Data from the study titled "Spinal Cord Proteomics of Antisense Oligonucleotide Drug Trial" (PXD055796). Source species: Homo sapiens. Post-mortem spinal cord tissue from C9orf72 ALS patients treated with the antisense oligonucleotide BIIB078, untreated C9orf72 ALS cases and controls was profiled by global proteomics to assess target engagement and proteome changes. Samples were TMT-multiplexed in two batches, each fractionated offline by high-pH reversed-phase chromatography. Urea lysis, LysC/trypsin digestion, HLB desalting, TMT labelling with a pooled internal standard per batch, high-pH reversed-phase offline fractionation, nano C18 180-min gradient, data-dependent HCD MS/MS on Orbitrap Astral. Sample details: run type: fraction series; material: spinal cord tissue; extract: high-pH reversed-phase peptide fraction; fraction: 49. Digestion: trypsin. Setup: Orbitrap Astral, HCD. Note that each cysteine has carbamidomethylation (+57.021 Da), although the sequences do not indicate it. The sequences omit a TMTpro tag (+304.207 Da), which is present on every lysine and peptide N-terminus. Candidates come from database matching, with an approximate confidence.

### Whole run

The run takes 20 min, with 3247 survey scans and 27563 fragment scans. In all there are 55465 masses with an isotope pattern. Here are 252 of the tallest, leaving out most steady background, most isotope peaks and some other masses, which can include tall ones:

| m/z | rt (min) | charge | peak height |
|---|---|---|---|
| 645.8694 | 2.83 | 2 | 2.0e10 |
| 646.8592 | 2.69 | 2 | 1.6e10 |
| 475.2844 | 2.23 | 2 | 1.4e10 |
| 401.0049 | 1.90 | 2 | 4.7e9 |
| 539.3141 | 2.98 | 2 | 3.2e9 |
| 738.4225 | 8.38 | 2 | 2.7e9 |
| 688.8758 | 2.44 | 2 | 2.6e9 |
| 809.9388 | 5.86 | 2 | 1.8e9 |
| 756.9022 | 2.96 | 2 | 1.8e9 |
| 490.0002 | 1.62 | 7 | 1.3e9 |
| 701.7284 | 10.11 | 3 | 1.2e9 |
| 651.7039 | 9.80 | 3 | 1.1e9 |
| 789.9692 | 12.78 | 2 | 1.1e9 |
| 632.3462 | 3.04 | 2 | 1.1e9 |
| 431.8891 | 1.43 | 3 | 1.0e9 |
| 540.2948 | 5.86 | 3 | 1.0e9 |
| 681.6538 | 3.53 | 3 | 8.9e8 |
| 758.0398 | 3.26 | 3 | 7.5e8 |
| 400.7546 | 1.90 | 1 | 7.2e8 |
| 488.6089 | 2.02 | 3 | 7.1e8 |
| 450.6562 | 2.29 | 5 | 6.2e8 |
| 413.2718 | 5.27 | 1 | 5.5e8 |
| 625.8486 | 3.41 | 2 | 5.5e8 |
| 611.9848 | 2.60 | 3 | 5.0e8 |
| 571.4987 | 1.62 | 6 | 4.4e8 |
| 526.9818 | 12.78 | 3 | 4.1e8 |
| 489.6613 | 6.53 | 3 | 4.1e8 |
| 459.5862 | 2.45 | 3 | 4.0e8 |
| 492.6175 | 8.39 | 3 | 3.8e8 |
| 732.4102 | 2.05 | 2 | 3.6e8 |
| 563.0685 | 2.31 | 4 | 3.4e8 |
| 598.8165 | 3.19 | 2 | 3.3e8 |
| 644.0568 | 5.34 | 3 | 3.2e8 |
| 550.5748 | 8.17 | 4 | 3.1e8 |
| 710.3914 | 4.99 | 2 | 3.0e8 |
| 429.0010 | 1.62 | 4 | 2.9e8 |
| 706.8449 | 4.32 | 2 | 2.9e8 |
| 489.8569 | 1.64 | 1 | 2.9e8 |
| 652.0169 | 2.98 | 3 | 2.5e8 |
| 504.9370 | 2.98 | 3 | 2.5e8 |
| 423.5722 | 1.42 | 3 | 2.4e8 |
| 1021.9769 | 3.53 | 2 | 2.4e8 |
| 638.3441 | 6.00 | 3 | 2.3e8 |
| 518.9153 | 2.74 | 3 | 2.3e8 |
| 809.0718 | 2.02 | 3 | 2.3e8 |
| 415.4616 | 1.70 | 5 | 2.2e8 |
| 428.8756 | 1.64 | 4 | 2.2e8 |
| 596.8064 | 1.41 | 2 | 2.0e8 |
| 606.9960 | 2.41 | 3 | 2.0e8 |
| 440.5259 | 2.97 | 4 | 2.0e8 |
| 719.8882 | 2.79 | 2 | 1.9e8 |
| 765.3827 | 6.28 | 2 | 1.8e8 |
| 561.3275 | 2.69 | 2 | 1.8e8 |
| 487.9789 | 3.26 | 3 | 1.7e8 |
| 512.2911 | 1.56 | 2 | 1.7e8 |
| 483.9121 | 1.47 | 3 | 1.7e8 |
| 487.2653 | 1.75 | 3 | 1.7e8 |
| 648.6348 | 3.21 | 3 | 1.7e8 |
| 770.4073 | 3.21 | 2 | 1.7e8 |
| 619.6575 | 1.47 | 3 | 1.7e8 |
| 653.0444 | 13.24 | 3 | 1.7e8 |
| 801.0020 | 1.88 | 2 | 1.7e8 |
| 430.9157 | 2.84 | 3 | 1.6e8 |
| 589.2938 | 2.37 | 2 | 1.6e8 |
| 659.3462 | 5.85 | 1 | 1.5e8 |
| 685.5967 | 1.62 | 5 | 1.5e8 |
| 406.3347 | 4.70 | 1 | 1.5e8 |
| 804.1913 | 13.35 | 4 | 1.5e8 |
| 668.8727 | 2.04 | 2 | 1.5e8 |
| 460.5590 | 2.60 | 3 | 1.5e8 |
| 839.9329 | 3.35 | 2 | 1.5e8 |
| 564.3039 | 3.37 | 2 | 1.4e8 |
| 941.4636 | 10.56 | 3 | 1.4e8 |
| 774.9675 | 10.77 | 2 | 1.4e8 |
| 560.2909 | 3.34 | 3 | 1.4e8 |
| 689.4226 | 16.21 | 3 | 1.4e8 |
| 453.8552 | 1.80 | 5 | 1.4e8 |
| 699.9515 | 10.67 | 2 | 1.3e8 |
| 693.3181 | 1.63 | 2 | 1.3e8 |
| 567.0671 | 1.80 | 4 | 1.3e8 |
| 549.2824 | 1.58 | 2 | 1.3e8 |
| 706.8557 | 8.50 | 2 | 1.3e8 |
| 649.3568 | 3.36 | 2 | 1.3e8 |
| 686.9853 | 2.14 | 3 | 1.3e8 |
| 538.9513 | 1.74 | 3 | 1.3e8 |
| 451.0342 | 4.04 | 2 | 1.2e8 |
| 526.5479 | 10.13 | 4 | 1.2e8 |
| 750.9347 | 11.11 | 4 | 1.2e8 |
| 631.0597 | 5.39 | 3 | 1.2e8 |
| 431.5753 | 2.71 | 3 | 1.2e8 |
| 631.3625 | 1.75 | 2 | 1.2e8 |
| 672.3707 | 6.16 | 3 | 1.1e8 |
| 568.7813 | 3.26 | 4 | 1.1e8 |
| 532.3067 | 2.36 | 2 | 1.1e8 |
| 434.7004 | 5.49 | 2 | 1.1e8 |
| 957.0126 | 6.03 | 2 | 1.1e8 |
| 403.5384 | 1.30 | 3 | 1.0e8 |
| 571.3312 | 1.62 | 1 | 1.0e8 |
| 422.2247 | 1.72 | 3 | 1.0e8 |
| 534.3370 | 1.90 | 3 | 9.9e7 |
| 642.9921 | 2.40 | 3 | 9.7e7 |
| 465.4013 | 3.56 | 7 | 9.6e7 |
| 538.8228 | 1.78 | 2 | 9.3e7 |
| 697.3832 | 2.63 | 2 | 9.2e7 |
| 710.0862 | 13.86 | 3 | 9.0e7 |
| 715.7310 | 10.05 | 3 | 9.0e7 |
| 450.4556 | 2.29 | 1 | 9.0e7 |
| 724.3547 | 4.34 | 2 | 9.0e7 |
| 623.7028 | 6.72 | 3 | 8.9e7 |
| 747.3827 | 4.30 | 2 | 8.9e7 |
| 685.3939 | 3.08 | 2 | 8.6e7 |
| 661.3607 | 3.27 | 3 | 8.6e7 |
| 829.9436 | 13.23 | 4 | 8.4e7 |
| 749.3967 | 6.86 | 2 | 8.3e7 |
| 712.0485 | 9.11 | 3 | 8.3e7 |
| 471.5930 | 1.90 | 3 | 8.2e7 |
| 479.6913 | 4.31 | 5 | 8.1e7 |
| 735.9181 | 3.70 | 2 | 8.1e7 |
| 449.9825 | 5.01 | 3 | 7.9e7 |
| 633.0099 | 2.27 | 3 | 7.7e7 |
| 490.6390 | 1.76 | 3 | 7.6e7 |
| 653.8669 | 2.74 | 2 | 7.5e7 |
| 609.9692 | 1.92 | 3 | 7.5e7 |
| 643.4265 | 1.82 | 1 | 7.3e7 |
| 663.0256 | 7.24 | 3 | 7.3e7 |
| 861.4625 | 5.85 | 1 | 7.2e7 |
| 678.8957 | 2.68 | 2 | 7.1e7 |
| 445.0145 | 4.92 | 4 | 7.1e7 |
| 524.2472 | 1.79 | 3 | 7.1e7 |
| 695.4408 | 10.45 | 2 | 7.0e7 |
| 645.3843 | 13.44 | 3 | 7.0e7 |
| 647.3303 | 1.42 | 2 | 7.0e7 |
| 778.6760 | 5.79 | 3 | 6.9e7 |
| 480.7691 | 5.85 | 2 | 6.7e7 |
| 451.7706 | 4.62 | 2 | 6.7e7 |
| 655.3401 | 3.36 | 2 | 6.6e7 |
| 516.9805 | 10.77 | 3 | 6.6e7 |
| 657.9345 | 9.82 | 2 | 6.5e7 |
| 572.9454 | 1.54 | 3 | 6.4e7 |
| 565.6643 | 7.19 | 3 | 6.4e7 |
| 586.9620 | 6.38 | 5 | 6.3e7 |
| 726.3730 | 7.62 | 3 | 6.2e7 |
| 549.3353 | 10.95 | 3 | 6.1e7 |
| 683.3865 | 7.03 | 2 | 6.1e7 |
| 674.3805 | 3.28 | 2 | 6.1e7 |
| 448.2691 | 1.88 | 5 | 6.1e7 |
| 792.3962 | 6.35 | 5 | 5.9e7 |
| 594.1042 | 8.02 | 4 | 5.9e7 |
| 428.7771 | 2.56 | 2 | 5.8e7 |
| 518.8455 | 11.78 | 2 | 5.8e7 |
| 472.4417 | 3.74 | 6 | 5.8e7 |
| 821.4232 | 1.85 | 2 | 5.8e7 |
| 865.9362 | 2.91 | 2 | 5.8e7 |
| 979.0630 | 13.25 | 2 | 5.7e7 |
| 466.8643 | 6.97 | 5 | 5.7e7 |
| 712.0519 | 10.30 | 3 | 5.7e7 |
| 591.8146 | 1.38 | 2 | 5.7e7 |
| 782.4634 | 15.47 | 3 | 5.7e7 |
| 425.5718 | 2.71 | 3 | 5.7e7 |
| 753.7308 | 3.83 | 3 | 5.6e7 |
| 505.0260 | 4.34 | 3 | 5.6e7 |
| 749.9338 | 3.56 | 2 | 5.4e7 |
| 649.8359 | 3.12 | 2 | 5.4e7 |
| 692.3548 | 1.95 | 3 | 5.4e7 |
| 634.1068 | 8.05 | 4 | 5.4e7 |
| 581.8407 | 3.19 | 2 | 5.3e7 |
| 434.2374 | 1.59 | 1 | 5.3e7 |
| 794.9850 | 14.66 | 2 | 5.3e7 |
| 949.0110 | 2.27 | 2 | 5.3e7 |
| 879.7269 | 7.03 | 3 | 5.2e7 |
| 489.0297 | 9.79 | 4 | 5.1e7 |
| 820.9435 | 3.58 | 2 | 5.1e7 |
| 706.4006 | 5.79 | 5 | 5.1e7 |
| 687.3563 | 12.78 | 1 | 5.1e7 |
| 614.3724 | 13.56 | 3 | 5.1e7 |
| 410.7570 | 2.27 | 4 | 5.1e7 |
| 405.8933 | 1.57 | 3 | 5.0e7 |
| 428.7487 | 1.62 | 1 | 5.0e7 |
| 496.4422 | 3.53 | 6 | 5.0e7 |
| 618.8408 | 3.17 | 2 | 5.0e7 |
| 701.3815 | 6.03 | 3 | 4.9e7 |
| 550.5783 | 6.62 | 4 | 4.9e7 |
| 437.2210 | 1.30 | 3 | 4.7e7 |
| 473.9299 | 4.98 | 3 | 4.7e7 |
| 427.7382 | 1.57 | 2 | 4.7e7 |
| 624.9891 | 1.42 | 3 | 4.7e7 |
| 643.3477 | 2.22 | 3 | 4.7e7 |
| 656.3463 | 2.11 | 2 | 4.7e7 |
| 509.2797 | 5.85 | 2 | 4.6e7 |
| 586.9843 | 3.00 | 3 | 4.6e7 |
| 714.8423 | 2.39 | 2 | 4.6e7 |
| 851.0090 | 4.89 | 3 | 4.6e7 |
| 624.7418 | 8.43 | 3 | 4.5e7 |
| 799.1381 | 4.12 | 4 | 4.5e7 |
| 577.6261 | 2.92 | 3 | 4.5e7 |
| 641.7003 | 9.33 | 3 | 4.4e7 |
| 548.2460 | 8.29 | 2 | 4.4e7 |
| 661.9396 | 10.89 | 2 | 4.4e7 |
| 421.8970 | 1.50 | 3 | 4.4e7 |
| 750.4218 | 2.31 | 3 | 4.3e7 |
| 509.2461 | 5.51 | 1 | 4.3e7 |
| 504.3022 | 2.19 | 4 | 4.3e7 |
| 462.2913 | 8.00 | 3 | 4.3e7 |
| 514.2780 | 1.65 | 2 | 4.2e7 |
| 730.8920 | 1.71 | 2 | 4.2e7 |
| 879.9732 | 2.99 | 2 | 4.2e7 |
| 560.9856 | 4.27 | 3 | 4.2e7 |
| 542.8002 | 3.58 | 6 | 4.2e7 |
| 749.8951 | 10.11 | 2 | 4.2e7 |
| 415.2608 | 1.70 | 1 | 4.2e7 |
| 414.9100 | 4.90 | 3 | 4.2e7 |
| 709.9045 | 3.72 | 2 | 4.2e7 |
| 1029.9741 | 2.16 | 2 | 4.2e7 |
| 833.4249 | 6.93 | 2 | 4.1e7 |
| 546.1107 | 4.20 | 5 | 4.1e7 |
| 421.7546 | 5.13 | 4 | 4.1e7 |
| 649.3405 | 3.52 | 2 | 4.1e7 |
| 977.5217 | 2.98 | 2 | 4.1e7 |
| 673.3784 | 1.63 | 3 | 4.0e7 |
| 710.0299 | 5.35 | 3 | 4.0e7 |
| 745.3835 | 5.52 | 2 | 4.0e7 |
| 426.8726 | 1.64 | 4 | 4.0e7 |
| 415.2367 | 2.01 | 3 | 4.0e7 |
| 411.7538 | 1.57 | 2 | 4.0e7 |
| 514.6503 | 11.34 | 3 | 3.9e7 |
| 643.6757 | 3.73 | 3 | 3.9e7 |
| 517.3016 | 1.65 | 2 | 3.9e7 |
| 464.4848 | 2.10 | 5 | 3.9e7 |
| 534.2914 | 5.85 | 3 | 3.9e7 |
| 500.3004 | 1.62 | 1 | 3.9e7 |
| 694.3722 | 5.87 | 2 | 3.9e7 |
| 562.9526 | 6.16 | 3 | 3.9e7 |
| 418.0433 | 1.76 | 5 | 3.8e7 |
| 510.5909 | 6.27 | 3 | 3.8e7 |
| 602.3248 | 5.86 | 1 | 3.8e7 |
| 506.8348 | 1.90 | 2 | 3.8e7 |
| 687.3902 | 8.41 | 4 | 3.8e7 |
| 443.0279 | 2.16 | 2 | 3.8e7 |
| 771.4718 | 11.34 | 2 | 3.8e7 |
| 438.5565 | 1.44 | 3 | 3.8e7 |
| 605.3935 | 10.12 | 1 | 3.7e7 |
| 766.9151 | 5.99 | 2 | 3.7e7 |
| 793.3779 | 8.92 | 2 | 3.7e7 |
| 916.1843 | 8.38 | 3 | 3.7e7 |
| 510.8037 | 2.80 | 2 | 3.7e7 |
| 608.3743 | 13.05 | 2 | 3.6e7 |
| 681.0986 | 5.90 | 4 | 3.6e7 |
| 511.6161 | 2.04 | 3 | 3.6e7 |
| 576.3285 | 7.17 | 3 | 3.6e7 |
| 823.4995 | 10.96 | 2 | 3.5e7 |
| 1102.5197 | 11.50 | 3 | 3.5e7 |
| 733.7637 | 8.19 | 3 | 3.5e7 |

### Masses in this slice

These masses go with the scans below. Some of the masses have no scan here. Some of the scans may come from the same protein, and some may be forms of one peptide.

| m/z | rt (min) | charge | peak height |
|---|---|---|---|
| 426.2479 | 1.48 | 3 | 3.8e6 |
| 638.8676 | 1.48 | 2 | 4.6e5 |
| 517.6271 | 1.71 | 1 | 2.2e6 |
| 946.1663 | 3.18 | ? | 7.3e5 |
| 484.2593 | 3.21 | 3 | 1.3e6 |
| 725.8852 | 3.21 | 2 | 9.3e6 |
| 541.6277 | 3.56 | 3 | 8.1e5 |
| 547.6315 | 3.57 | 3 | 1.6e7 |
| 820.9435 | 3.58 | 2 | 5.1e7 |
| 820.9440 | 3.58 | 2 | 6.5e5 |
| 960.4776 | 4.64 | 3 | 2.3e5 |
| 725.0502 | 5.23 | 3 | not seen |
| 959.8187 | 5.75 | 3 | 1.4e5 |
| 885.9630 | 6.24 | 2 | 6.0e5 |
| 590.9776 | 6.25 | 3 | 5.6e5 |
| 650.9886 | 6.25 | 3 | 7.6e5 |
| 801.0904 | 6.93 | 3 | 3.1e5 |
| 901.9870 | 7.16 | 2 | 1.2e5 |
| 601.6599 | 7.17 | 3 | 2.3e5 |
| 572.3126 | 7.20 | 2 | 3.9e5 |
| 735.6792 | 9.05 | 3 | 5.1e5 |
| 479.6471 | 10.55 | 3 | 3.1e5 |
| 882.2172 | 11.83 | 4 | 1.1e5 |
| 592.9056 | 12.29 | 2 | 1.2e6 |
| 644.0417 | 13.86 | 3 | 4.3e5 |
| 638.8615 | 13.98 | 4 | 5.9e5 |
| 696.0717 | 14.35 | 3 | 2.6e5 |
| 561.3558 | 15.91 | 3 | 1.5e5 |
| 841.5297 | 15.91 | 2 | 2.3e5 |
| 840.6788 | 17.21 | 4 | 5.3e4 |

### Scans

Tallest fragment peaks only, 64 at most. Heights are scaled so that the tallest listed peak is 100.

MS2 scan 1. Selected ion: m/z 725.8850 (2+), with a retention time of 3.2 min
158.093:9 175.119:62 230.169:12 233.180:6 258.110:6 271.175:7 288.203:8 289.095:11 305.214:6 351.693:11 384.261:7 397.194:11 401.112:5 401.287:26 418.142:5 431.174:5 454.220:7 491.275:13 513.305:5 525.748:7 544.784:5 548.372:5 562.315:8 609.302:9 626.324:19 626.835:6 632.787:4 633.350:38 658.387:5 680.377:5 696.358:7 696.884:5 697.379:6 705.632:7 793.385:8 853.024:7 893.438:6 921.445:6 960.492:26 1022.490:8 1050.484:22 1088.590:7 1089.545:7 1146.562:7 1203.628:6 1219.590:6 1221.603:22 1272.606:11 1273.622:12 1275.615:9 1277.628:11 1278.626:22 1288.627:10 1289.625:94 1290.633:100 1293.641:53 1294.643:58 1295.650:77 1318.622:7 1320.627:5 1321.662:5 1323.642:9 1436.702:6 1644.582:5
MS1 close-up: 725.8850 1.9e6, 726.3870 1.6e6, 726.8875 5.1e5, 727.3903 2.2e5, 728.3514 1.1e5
Interpretation: GEAACQELLR 99%
From: Nucleolar protein 3 (NOL3, O60936)
Fragment ions:
y1 175.119
y2 288.203
y3 401.287
y5 658.387
y8 960.492
y9 1089.545
b2 491.275
b3 562.315
b4 633.350
b5 793.385
b6 921.445
b7 1050.484
y1-NH3 158.093
y2-NH3 271.175
y3-NH3 384.261
y4-NH3 513.305
a7 1022.490
internal CQE 418.142
tag ion 305.214

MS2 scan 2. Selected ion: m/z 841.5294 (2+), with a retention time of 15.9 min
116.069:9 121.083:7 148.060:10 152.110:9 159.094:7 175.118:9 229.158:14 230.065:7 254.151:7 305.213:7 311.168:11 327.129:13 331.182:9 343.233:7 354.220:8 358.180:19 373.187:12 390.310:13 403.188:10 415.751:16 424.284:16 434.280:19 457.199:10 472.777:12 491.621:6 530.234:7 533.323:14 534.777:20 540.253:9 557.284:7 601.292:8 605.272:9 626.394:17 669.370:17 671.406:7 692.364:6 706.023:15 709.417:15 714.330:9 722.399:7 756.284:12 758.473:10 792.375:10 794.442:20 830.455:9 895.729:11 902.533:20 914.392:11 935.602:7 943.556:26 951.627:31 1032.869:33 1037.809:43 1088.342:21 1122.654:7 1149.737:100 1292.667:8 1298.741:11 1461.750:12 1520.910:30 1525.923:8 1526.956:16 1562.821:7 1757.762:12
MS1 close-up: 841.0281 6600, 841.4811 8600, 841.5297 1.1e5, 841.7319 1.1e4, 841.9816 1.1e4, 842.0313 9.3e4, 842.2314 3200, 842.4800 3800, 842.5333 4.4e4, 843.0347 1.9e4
Interpretation: IDPTVLLGALPLR 90%
From: Phosphatidylglycerophosphatase and protein-tyrosine phosphatase 1 (PTPMT1, Q8WUK0)
Fragment ions:
y1 175.118
y6 626.394
y9 951.627
y11 1149.737
b2 533.323
a1 390.310
tag ion 305.213

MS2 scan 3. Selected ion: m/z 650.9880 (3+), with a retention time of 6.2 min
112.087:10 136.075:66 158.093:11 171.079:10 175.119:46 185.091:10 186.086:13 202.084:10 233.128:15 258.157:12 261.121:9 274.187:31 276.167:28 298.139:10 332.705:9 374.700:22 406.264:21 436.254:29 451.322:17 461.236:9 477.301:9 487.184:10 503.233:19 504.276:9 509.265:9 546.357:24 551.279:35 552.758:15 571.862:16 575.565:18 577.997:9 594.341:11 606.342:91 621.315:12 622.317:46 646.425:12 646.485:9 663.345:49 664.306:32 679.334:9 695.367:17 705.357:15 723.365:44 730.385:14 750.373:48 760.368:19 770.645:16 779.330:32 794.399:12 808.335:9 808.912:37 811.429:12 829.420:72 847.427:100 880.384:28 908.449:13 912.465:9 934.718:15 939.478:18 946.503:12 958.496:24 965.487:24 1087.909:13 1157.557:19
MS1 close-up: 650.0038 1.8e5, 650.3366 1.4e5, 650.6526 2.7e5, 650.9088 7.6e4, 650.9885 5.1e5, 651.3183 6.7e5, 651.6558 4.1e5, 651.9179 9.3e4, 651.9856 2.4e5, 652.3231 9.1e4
Interpretation: TAEYTSITDCIDTR with an M+1 precursor 99%
From: Transient receptor potential cation channel subfamily M member 3 (TRPM3, Q9HCF6)
Fragment ions:
y1 175.119
y2 276.167
y4 504.276
y5 664.306
y6 779.330
y7 880.384
b1 406.264
b2 477.301
b3 606.342
y1-NH3 158.093
y2-H2O 258.157
b6-H2O 939.478
imm R-NH3 112.087
imm Y 136.075

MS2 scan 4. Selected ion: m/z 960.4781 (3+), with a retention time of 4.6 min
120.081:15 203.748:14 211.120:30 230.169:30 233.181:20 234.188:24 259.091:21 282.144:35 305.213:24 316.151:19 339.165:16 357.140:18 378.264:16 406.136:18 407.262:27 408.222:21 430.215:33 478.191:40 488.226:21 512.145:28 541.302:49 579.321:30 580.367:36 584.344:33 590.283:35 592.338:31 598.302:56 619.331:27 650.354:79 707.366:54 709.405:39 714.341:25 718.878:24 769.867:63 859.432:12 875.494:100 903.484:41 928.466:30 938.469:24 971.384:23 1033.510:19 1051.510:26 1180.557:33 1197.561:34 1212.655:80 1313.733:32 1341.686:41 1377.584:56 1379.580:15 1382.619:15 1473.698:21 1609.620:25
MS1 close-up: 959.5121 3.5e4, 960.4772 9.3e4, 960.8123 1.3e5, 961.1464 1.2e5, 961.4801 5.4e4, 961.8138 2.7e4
Interpretation: KNDMDEPPSGDFGGDEEK 70%
From: Chromodomain-helicase-DNA-binding protein 4 (CHD4, Q14839), if the peptide is right
Fragment ions:
y2 580.367
y3 709.405
y6 938.469
y12(2+) 769.867
b5 1212.655
b6 1341.686
imm F 120.081
tag ion 305.213

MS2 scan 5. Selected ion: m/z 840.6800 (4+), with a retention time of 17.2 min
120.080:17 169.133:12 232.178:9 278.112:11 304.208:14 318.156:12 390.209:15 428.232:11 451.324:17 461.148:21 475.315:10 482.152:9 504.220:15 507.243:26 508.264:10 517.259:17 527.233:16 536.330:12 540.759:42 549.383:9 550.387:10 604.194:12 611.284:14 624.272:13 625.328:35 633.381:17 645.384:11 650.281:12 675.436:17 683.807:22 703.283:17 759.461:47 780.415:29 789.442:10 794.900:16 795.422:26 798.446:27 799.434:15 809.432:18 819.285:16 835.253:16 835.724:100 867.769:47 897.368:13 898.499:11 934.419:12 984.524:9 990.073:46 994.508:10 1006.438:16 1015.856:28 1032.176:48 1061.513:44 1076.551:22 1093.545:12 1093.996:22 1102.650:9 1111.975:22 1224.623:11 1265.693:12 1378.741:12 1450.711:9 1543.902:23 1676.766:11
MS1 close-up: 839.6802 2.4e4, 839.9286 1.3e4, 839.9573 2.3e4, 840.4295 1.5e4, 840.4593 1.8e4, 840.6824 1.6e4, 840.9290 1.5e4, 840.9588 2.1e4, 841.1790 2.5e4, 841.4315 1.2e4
Interpretation: no reliable match

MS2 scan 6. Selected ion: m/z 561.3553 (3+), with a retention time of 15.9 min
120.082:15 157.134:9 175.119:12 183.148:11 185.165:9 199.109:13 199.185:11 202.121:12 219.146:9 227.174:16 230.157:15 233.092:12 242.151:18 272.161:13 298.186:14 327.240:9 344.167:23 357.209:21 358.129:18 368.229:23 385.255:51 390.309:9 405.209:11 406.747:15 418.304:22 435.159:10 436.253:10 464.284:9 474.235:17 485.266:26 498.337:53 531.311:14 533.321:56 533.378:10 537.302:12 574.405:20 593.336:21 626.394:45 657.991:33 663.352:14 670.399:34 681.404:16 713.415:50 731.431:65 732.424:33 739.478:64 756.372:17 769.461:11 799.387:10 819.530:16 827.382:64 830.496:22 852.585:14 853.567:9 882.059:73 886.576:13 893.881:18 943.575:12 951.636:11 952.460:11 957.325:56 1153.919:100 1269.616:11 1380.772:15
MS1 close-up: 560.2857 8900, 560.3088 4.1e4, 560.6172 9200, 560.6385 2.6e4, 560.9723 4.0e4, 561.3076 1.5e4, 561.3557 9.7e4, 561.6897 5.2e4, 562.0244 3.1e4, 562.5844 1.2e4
The same neutral mass as scan 2, at another charge and at about the same time. Shared peaks include scan 2's b2, y1, y6 and y9.
Interpretation: IDPTVLLGALPLR 99%
From: Phosphatidylglycerophosphatase and protein-tyrosine phosphatase 1 (PTPMT1, Q8WUK0)
Fragment ions:
y1 175.119
y3 385.255
y4 498.337
y6 626.394
y7 739.478
y9 951.636
b1 418.304
b2 533.321
b4 731.431
b5 830.496
b6 943.575
y3-NH3 368.229
b4-H2O 713.415
a1 390.309
internal LGA 242.151

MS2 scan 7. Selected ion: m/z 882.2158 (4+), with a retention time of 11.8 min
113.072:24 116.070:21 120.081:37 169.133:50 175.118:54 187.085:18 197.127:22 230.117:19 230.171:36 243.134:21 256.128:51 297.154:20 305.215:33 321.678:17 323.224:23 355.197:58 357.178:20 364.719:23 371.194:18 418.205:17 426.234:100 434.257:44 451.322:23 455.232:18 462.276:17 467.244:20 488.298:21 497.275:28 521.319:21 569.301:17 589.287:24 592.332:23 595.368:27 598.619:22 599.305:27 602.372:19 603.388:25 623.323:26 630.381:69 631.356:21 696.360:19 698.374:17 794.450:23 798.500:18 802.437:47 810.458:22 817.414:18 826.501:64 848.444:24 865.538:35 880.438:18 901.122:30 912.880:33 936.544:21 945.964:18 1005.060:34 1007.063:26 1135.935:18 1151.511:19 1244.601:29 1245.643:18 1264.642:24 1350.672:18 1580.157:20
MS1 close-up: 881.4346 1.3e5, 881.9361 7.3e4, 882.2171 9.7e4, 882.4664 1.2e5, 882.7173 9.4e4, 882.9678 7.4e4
Interpretation: EPVPVPVQEIEIDSTTELDGHQEVEK 60%
From: NudC domain-containing protein 3 (NUDCD3, Q8IVD9), if the peptide is right
Fragment ions:
y1 451.322
y5 936.544
y8 1245.643
y8(2+) 623.323
y21(2+) 1350.672
b1 434.257
b3 630.381
b5 826.501
y13-NH3(2+) 880.438
tag ion 305.215

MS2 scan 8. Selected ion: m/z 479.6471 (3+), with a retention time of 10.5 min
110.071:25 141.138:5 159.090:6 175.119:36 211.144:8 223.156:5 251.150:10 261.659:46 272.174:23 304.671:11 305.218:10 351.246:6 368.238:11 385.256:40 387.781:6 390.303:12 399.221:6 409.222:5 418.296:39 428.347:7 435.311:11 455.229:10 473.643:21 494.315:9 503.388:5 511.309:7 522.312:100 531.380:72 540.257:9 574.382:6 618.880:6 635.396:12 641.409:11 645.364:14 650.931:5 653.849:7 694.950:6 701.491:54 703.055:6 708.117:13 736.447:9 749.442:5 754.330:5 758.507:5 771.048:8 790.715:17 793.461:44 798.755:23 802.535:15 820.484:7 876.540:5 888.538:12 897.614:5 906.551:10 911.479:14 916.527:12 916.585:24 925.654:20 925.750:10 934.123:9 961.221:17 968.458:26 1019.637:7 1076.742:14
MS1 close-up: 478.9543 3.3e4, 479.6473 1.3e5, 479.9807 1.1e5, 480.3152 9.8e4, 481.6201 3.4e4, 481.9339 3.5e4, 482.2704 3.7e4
Interpretation: LLLGTLHLPR 99%
From: Negative elongation factor A (NELFA, Q9H3P2)
Fragment ions:
y1 175.119
y2 272.174
y3 385.256
y4 522.312
y4(2+) 261.659
y5 635.396
y6 736.447
y7 793.461
y8 906.551
y9 1019.637
b1 418.296
b2 531.380
b4 701.491
b5 802.535
y8-H2O 888.538
b6-H2O 897.614
b8-H2O(2+) 574.382
a1 390.303
a2 503.388
p-H2O(3+) 473.643
internal LP 211.144
internal LH-CO 223.156
internal LH 251.150
imm H 110.071

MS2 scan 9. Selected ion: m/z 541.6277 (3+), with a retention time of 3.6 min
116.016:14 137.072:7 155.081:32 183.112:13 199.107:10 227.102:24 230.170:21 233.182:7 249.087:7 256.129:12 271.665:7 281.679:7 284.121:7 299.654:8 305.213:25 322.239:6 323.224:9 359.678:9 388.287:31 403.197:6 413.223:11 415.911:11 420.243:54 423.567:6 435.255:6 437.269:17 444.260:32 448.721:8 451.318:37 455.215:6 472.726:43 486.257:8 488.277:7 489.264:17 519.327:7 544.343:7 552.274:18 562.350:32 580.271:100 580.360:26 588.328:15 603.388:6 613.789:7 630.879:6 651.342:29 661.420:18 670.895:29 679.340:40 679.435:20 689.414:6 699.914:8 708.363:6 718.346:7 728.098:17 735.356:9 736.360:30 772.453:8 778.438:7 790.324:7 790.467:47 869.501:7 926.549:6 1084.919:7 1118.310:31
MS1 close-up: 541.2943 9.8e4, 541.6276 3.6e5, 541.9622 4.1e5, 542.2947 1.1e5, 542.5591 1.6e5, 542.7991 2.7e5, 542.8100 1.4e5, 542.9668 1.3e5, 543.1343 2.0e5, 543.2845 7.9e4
Interpretation: no reliable match

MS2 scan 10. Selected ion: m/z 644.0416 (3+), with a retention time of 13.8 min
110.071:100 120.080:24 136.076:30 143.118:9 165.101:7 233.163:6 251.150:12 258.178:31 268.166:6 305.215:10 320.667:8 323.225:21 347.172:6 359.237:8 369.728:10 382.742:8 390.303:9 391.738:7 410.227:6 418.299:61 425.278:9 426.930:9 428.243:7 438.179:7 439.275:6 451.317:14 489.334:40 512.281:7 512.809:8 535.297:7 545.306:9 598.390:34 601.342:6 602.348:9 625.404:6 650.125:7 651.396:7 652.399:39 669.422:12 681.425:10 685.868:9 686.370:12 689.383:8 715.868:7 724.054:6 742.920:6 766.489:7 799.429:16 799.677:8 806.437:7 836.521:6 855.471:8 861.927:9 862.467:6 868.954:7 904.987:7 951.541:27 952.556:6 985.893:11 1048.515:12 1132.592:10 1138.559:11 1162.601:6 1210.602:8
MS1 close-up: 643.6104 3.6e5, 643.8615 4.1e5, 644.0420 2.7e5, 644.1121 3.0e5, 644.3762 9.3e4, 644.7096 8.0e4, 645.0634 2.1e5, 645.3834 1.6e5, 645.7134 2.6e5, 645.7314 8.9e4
Interpretation: LPPCTIFQAFK 65%
From: Nitric oxide synthase 1 (NOS1, P29475), if the peptide is right
Fragment ions:
y1 451.317
y2 598.390
y3 669.422
b1 418.299
y3-NH3 652.399
b5-H2O 855.471
a1 390.303
internal FQA 347.172
imm F 120.080
tag ion 305.215

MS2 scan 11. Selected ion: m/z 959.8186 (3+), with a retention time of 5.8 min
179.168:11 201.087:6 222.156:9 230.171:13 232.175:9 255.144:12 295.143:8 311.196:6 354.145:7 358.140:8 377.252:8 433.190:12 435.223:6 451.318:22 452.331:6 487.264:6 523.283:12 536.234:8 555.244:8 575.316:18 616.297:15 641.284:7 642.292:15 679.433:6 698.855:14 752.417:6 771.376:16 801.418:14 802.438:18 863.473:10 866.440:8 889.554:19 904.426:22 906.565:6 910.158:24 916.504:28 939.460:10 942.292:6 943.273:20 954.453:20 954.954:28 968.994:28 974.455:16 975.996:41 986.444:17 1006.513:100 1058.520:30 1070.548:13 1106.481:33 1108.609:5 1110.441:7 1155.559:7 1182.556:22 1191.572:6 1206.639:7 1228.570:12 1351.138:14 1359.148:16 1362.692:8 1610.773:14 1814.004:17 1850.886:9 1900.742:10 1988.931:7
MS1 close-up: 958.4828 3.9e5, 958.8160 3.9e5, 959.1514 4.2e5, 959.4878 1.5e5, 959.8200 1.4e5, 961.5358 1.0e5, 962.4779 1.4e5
Interpretation: AM[+15.9949]EVDERPTEQYSDIGGLDK 90%
From: 26S proteasome regulatory subunit 6A (PSMC3, P17980)
Fragment ions:
y1 451.318
y3 679.433
y6 906.565
y8 1108.609
y15(2+) 1006.513
b2 523.283
b5 866.440
b14(2+) 986.444
b8-NH3(2+) 616.297

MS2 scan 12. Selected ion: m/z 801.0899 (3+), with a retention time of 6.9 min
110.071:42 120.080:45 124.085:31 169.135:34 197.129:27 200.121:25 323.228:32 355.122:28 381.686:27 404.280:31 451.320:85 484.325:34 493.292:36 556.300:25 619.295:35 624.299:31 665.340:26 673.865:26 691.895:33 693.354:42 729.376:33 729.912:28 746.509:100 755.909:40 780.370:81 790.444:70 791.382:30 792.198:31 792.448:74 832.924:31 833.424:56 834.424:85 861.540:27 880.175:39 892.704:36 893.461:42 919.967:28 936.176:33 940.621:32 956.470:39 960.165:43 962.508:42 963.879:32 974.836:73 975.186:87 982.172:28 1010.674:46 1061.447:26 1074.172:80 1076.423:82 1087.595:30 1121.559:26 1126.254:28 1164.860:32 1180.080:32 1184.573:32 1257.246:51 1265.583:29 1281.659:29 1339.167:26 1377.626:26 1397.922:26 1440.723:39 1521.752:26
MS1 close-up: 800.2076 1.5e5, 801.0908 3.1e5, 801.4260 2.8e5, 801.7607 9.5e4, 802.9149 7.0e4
Interpretation: TSN[+0.9840]GDLSDSTVSADPVVK 85%
From: WASH complex subunit 4 (WASHC4, Q2M389)
Fragment ions:
y1 451.320
y4 746.509
y5 861.540
b2 493.292
b4 665.340
b5 780.370
b6 893.461
b10-H2O 1265.583

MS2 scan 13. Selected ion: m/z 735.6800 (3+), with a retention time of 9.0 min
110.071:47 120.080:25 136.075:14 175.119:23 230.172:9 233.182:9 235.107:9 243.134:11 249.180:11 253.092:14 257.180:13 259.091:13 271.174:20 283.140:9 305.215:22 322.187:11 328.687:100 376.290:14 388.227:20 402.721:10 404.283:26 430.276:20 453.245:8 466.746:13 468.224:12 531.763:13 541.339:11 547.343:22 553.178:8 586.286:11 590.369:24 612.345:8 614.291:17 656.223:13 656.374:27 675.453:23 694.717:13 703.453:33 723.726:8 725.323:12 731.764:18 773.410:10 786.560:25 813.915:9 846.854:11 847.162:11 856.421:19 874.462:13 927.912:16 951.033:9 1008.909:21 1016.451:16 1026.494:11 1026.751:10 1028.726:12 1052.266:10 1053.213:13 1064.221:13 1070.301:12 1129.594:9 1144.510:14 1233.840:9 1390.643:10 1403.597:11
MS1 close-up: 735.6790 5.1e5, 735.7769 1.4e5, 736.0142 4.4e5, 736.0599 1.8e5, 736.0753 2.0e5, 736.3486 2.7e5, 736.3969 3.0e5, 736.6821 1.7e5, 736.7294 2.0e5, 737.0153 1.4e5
Interpretation: VHDFEEQCIEEYFR 99%
From: Transient receptor potential cation channel subfamily M member 3 (TRPM3, Q9HCF6)
Fragment ions:
y1 175.119
y2 322.187
y4 614.291
y6 856.421
y7 1016.451
y8 1144.510
b1 404.283
b2 541.339
b2(2+) 271.174
b3 656.374
b3(2+) 328.687
b5(2+) 466.746
y3-NH3 468.224
y5-H2O 725.323
b7-H2O(2+) 586.286
a1 376.290
internal IE 243.134
internal HD 253.092
internal EE 259.091
imm H 110.071
imm F 120.080
imm Y 136.075
tag ion 305.215

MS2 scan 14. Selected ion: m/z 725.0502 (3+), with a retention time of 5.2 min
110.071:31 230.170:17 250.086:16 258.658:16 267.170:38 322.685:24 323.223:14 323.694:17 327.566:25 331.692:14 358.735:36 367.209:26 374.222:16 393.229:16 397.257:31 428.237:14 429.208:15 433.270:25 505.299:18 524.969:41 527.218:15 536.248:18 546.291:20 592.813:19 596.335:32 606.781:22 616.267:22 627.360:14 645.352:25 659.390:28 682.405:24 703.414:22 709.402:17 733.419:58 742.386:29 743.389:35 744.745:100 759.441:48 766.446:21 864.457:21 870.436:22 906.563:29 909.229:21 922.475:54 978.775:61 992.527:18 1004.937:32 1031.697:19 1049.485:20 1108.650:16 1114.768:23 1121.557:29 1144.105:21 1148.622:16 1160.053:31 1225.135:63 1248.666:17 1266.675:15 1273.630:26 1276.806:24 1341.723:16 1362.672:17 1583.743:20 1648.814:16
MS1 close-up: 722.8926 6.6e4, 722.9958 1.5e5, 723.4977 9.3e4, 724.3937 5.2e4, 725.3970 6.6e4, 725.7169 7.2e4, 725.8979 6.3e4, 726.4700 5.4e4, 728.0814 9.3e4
Interpretation: QTQAMQELHRVELER with an M+1 precursor 75%; else QTQAMQ[+0.9840]ELHRVELER 15%
From: GTPase IMAP family member 4 (GIMAP4, Q9NUV9)
Fragment ions under the best match:
y4 546.291
y5 645.352
y14(2+) 870.436
b1 433.270
b4 733.419
b5 864.457
b6 992.527
b7 1121.557
imm H 110.071

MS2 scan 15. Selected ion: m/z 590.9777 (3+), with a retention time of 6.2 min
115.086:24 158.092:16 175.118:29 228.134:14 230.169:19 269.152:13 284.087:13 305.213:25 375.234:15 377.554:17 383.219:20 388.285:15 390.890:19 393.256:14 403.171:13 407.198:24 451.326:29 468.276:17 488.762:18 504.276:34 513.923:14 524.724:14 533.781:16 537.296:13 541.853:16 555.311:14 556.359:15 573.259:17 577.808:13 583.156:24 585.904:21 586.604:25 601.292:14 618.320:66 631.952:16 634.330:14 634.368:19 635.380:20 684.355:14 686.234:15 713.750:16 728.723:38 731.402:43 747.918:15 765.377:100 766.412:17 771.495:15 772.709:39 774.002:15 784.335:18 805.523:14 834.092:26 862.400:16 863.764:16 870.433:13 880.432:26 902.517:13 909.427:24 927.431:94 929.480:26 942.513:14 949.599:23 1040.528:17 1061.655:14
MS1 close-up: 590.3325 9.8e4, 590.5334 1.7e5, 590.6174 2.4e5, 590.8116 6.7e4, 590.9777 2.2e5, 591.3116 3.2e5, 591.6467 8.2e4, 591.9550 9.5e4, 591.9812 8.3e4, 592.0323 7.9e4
Interpretation: YSEEGGLINESLR 99%
From: Transient receptor potential cation channel subfamily M member 3 (TRPM3, Q9HCF6)
Fragment ions:
y1 175.118
y3 375.234
y4 504.276
y5 618.320
y6 731.402
b1 468.276
b2 555.311
b3 684.355
b6 927.431
b7 1040.528
y1-NH3 158.092
y5-NH3 601.292
b2-H2O 537.296
b6-H2O 909.427
internal GGL 228.134
tag ion 305.213

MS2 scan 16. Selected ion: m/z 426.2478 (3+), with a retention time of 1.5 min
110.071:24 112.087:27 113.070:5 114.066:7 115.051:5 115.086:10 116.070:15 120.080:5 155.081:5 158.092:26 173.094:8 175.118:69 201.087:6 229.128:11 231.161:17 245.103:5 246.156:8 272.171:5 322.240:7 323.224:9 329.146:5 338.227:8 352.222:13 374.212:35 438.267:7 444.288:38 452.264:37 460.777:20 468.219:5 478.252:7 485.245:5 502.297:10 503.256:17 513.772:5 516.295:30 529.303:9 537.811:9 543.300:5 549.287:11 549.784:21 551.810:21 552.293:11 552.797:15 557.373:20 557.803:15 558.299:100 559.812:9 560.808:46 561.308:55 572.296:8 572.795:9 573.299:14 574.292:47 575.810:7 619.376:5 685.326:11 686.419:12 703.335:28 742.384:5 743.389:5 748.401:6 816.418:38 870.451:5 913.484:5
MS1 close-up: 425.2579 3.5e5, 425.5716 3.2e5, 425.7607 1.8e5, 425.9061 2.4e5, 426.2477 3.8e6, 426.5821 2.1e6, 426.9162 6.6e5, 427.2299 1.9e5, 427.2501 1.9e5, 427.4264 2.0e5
Interpretation: RLEAEQAR 99%
From: Ensconsin (MAP7, Q14244)
Fragment ions:
y1 175.118
y2 246.156
y3 374.212
y4 503.256
y5 574.292
y6 703.335
y7 816.418
b1(2+) 231.161
b3(2+) 352.222
b5(2+) 452.264
b6(2+) 516.295
b7(2+) 551.810
y1-NH3 158.092
y2-NH3 229.128
y4-H2O 485.245
y6-H2O 685.326
b2-NH3 557.373
b3-NH3 686.419
b7-NH3(2+) 543.300
internal EA 201.087
internal AEQ 329.146
imm R-NH3 112.087

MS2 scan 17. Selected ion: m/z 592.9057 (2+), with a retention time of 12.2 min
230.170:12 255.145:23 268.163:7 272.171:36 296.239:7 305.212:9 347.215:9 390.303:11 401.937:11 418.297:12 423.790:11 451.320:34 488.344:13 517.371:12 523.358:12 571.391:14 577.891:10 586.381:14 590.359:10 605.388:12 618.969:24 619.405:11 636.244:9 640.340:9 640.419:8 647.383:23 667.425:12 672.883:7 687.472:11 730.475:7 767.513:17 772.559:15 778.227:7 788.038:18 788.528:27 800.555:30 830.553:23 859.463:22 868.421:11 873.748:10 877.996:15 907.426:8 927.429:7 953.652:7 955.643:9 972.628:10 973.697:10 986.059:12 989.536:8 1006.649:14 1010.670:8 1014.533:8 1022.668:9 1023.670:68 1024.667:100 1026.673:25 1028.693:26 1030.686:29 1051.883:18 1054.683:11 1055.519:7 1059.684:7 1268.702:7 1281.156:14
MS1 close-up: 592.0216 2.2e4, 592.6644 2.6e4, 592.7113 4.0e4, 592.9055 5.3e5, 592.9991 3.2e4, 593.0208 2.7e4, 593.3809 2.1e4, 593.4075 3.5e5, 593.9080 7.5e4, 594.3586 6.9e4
Interpretation: no confident match

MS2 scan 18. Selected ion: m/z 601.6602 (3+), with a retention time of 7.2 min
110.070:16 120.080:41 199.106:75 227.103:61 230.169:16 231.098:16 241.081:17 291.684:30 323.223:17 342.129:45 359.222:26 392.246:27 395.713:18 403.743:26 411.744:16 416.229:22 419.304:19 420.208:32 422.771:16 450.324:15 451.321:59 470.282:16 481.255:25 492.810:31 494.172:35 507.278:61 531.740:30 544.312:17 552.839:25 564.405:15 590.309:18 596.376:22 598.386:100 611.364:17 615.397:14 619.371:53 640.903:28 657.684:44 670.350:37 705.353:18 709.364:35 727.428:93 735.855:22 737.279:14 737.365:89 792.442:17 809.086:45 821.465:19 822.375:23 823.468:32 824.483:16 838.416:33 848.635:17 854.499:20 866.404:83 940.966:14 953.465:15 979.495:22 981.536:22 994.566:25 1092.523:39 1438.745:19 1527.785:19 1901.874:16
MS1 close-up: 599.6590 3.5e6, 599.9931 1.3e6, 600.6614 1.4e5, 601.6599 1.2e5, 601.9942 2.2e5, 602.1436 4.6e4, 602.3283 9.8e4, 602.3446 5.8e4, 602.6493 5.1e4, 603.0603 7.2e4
Interpretation: SDTEELPEFK 99%
From: Phosphorylase b kinase regulatory subunit beta (PHKB, Q93100)
Fragment ions:
y1 451.321
y2 598.386
y3 727.428
y4 824.483
b1 392.246
b2 507.278
b4 737.365
b5 866.404
b6 979.495
y4-H2O(2+) 403.743
b3-H2O 590.309
a4 709.364
a5 838.416
imm F 120.080

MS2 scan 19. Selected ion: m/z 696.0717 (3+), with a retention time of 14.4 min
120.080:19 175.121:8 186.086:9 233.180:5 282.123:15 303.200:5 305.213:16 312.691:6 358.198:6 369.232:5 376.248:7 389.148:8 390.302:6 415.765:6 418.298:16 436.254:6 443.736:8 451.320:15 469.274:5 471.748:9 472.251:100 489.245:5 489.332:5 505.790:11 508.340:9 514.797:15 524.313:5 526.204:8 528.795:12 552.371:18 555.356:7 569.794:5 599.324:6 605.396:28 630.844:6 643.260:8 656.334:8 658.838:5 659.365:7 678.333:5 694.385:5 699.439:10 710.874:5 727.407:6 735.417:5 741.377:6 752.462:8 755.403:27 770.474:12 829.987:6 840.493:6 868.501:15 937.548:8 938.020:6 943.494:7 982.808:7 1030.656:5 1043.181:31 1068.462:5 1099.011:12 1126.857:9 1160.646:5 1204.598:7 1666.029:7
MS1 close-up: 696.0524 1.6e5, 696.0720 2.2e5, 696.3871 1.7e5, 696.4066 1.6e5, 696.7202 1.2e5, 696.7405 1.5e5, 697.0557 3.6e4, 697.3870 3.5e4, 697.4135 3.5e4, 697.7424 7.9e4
Interpretation: IHCLDILFAFTK 99%
From: Sodium channel protein type 10 subunit alpha (SCN10A, Q9Y5Y9) (or a close relative)
Fragment ions:
y1 451.320
y2 552.371
y3 699.439
y4 770.474
b1 418.298
b2 555.356
b3(2+) 358.198
b5 943.494
b5(2+) 472.251
b6(2+) 528.795
b9(2+) 694.385
y4-H2O 752.462
a1 390.302
internal CLD 389.148
internal HCLD 526.204
imm F 120.080
tag ion 305.213

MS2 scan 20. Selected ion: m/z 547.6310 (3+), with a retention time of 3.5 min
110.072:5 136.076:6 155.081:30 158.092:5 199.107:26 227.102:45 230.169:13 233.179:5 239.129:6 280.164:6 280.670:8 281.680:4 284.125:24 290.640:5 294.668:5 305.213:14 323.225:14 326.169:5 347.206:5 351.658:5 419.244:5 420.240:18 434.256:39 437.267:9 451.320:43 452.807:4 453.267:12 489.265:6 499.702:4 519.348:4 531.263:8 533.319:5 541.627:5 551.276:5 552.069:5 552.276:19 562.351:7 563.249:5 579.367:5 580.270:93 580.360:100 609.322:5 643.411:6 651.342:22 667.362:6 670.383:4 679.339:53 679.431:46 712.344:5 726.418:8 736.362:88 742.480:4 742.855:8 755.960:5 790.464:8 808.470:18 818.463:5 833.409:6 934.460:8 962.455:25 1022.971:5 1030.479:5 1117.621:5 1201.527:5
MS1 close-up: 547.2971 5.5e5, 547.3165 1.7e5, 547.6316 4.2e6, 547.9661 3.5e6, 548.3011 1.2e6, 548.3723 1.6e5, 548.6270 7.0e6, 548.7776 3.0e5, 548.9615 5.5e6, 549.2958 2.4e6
Interpretation: DCVGPEVEK 99%
From: Phosphoglycerate kinase 1 (PGK1, P00558)
Fragment ions:
y1 451.320
y2 580.360
y3 679.431
y4 808.470
y5(2+) 453.267
b1 420.240
b2 580.270
b3 679.339
b4 736.362
b5 833.409
b6 962.455
y2-H2O 562.351
y2-H2O(2+) 281.680
y4-H2O 790.464
a2 552.276
a3 651.342
a6 934.460
p-H2O(3+) 541.627
internal GP 155.081
internal PE-CO 199.107
internal PE 227.102
internal GPE 284.125
internal PEV 326.169
tag ion 305.213

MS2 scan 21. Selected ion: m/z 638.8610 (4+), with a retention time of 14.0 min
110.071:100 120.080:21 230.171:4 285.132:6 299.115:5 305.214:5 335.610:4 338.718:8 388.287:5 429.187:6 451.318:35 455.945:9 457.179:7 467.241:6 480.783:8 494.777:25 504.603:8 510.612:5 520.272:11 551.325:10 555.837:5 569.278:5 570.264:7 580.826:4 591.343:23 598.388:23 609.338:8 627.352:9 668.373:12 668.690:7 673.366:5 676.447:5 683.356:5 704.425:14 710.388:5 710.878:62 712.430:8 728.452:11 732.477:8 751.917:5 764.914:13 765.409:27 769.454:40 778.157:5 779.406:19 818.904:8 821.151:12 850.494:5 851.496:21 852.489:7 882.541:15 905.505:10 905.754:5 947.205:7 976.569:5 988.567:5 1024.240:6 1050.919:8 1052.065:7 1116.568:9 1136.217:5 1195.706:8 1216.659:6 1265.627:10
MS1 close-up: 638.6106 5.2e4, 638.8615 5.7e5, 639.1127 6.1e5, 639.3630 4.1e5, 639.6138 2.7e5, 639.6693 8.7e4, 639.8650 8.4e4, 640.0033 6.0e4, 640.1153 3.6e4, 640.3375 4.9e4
Interpretation: TGQLFHIDFGHILGNFK 99%
From: Phosphatidylinositol 4,5-bisphosphate 3-kinase catalytic subunit beta isoform (PIK3CB, P42338)
Fragment ions:
y1 451.318
y2 598.388
y3 712.430
y4 769.454
y5 882.541
b3 591.343
b4 704.425
b5 851.496
b6 988.567
b6(2+) 494.777
b7(2+) 551.325
b8 1216.659
b10(2+) 710.878
b11(2+) 779.406
b9-H2O(2+) 673.366
internal FH 285.132
internal DFGH 457.179
imm H 110.071
imm F 120.080
tag ion 305.214

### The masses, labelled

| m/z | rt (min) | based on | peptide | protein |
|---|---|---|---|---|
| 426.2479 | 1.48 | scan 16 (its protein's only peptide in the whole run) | RLEAEQAR | MAP7 (rests on one peptide) |
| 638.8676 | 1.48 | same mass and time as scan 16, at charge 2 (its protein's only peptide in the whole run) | RLEAEQAR | MAP7 (rests on one peptide) |
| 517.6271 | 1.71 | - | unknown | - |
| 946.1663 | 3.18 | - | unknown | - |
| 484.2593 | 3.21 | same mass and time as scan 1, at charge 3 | GEAACQELLR | NOL3 |
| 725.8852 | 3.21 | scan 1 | GEAACQELLR | NOL3 |
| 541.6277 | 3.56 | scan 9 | unknown | - |
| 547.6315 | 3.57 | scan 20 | DCVGPEVEK | PGK1 |
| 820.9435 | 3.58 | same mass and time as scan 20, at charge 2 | DCVGPEVEK | PGK1 |
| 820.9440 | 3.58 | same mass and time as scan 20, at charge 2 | DCVGPEVEK | PGK1 |
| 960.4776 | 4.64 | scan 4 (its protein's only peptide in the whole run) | KNDMDEPPSGDFGGDEEK (uncertain) | CHD4, if the peptide is right (rests on one peptide) |
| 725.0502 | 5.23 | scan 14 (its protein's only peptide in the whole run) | QTQAMQELHRVELER with an M+1 precursor (uncertain) | GIMAP4 (rests on one peptide) |
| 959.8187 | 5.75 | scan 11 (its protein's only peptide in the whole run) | AM[+15.9949]EVDERPTEQYSDIGGLDK | PSMC3 (rests on one peptide) |
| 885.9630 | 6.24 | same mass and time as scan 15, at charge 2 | YSEEGGLINESLR | TRPM3 |
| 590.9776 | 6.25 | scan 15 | YSEEGGLINESLR | TRPM3 |
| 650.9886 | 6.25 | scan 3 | TAEYTSITDCIDTR with an M+1 precursor | TRPM3 |
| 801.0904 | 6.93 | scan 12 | TSN[+0.9840]GDLSDSTVSADPVVK | WASHC4 |
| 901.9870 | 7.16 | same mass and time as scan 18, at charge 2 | SDTEELPEFK | PHKB |
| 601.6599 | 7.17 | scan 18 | SDTEELPEFK | PHKB |
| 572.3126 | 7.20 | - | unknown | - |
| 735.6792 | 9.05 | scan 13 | VHDFEEQCIEEYFR | TRPM3 |
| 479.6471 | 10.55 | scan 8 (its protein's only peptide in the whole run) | LLLGTLHLPR | NELFA (rests on one peptide) |
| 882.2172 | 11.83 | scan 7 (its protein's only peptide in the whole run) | EPVPVPVQEIEIDSTTELDGHQEVEK (uncertain) | NUDCD3, if the peptide is right (rests on one peptide) |
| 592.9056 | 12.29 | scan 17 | unknown | - |
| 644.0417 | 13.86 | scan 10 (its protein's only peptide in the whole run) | LPPCTIFQAFK (uncertain) | NOS1, if the peptide is right (rests on one peptide) |
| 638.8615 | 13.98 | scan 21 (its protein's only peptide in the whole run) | TGQLFHIDFGHILGNFK | PIK3CB (rests on one peptide) |
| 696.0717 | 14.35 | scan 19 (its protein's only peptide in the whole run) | IHCLDILFAFTK | SCN10A (or a close relative) (rests on one peptide) |
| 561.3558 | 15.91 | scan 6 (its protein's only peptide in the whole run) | IDPTVLLGALPLR | PTPMT1 (rests on one peptide) |
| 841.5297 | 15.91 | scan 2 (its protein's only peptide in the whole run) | IDPTVLLGALPLR | PTPMT1 (rests on one peptide) |
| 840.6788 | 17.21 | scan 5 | unknown | - |

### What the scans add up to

- Scans 3, 13 and 15: 3 peptides of Transient receptor potential cation channel subfamily M member 3 (TRPM3, Q9HCF6). These scans cover residues 403-415, 1216-1229 and 1566-1579 of its 1732 residues.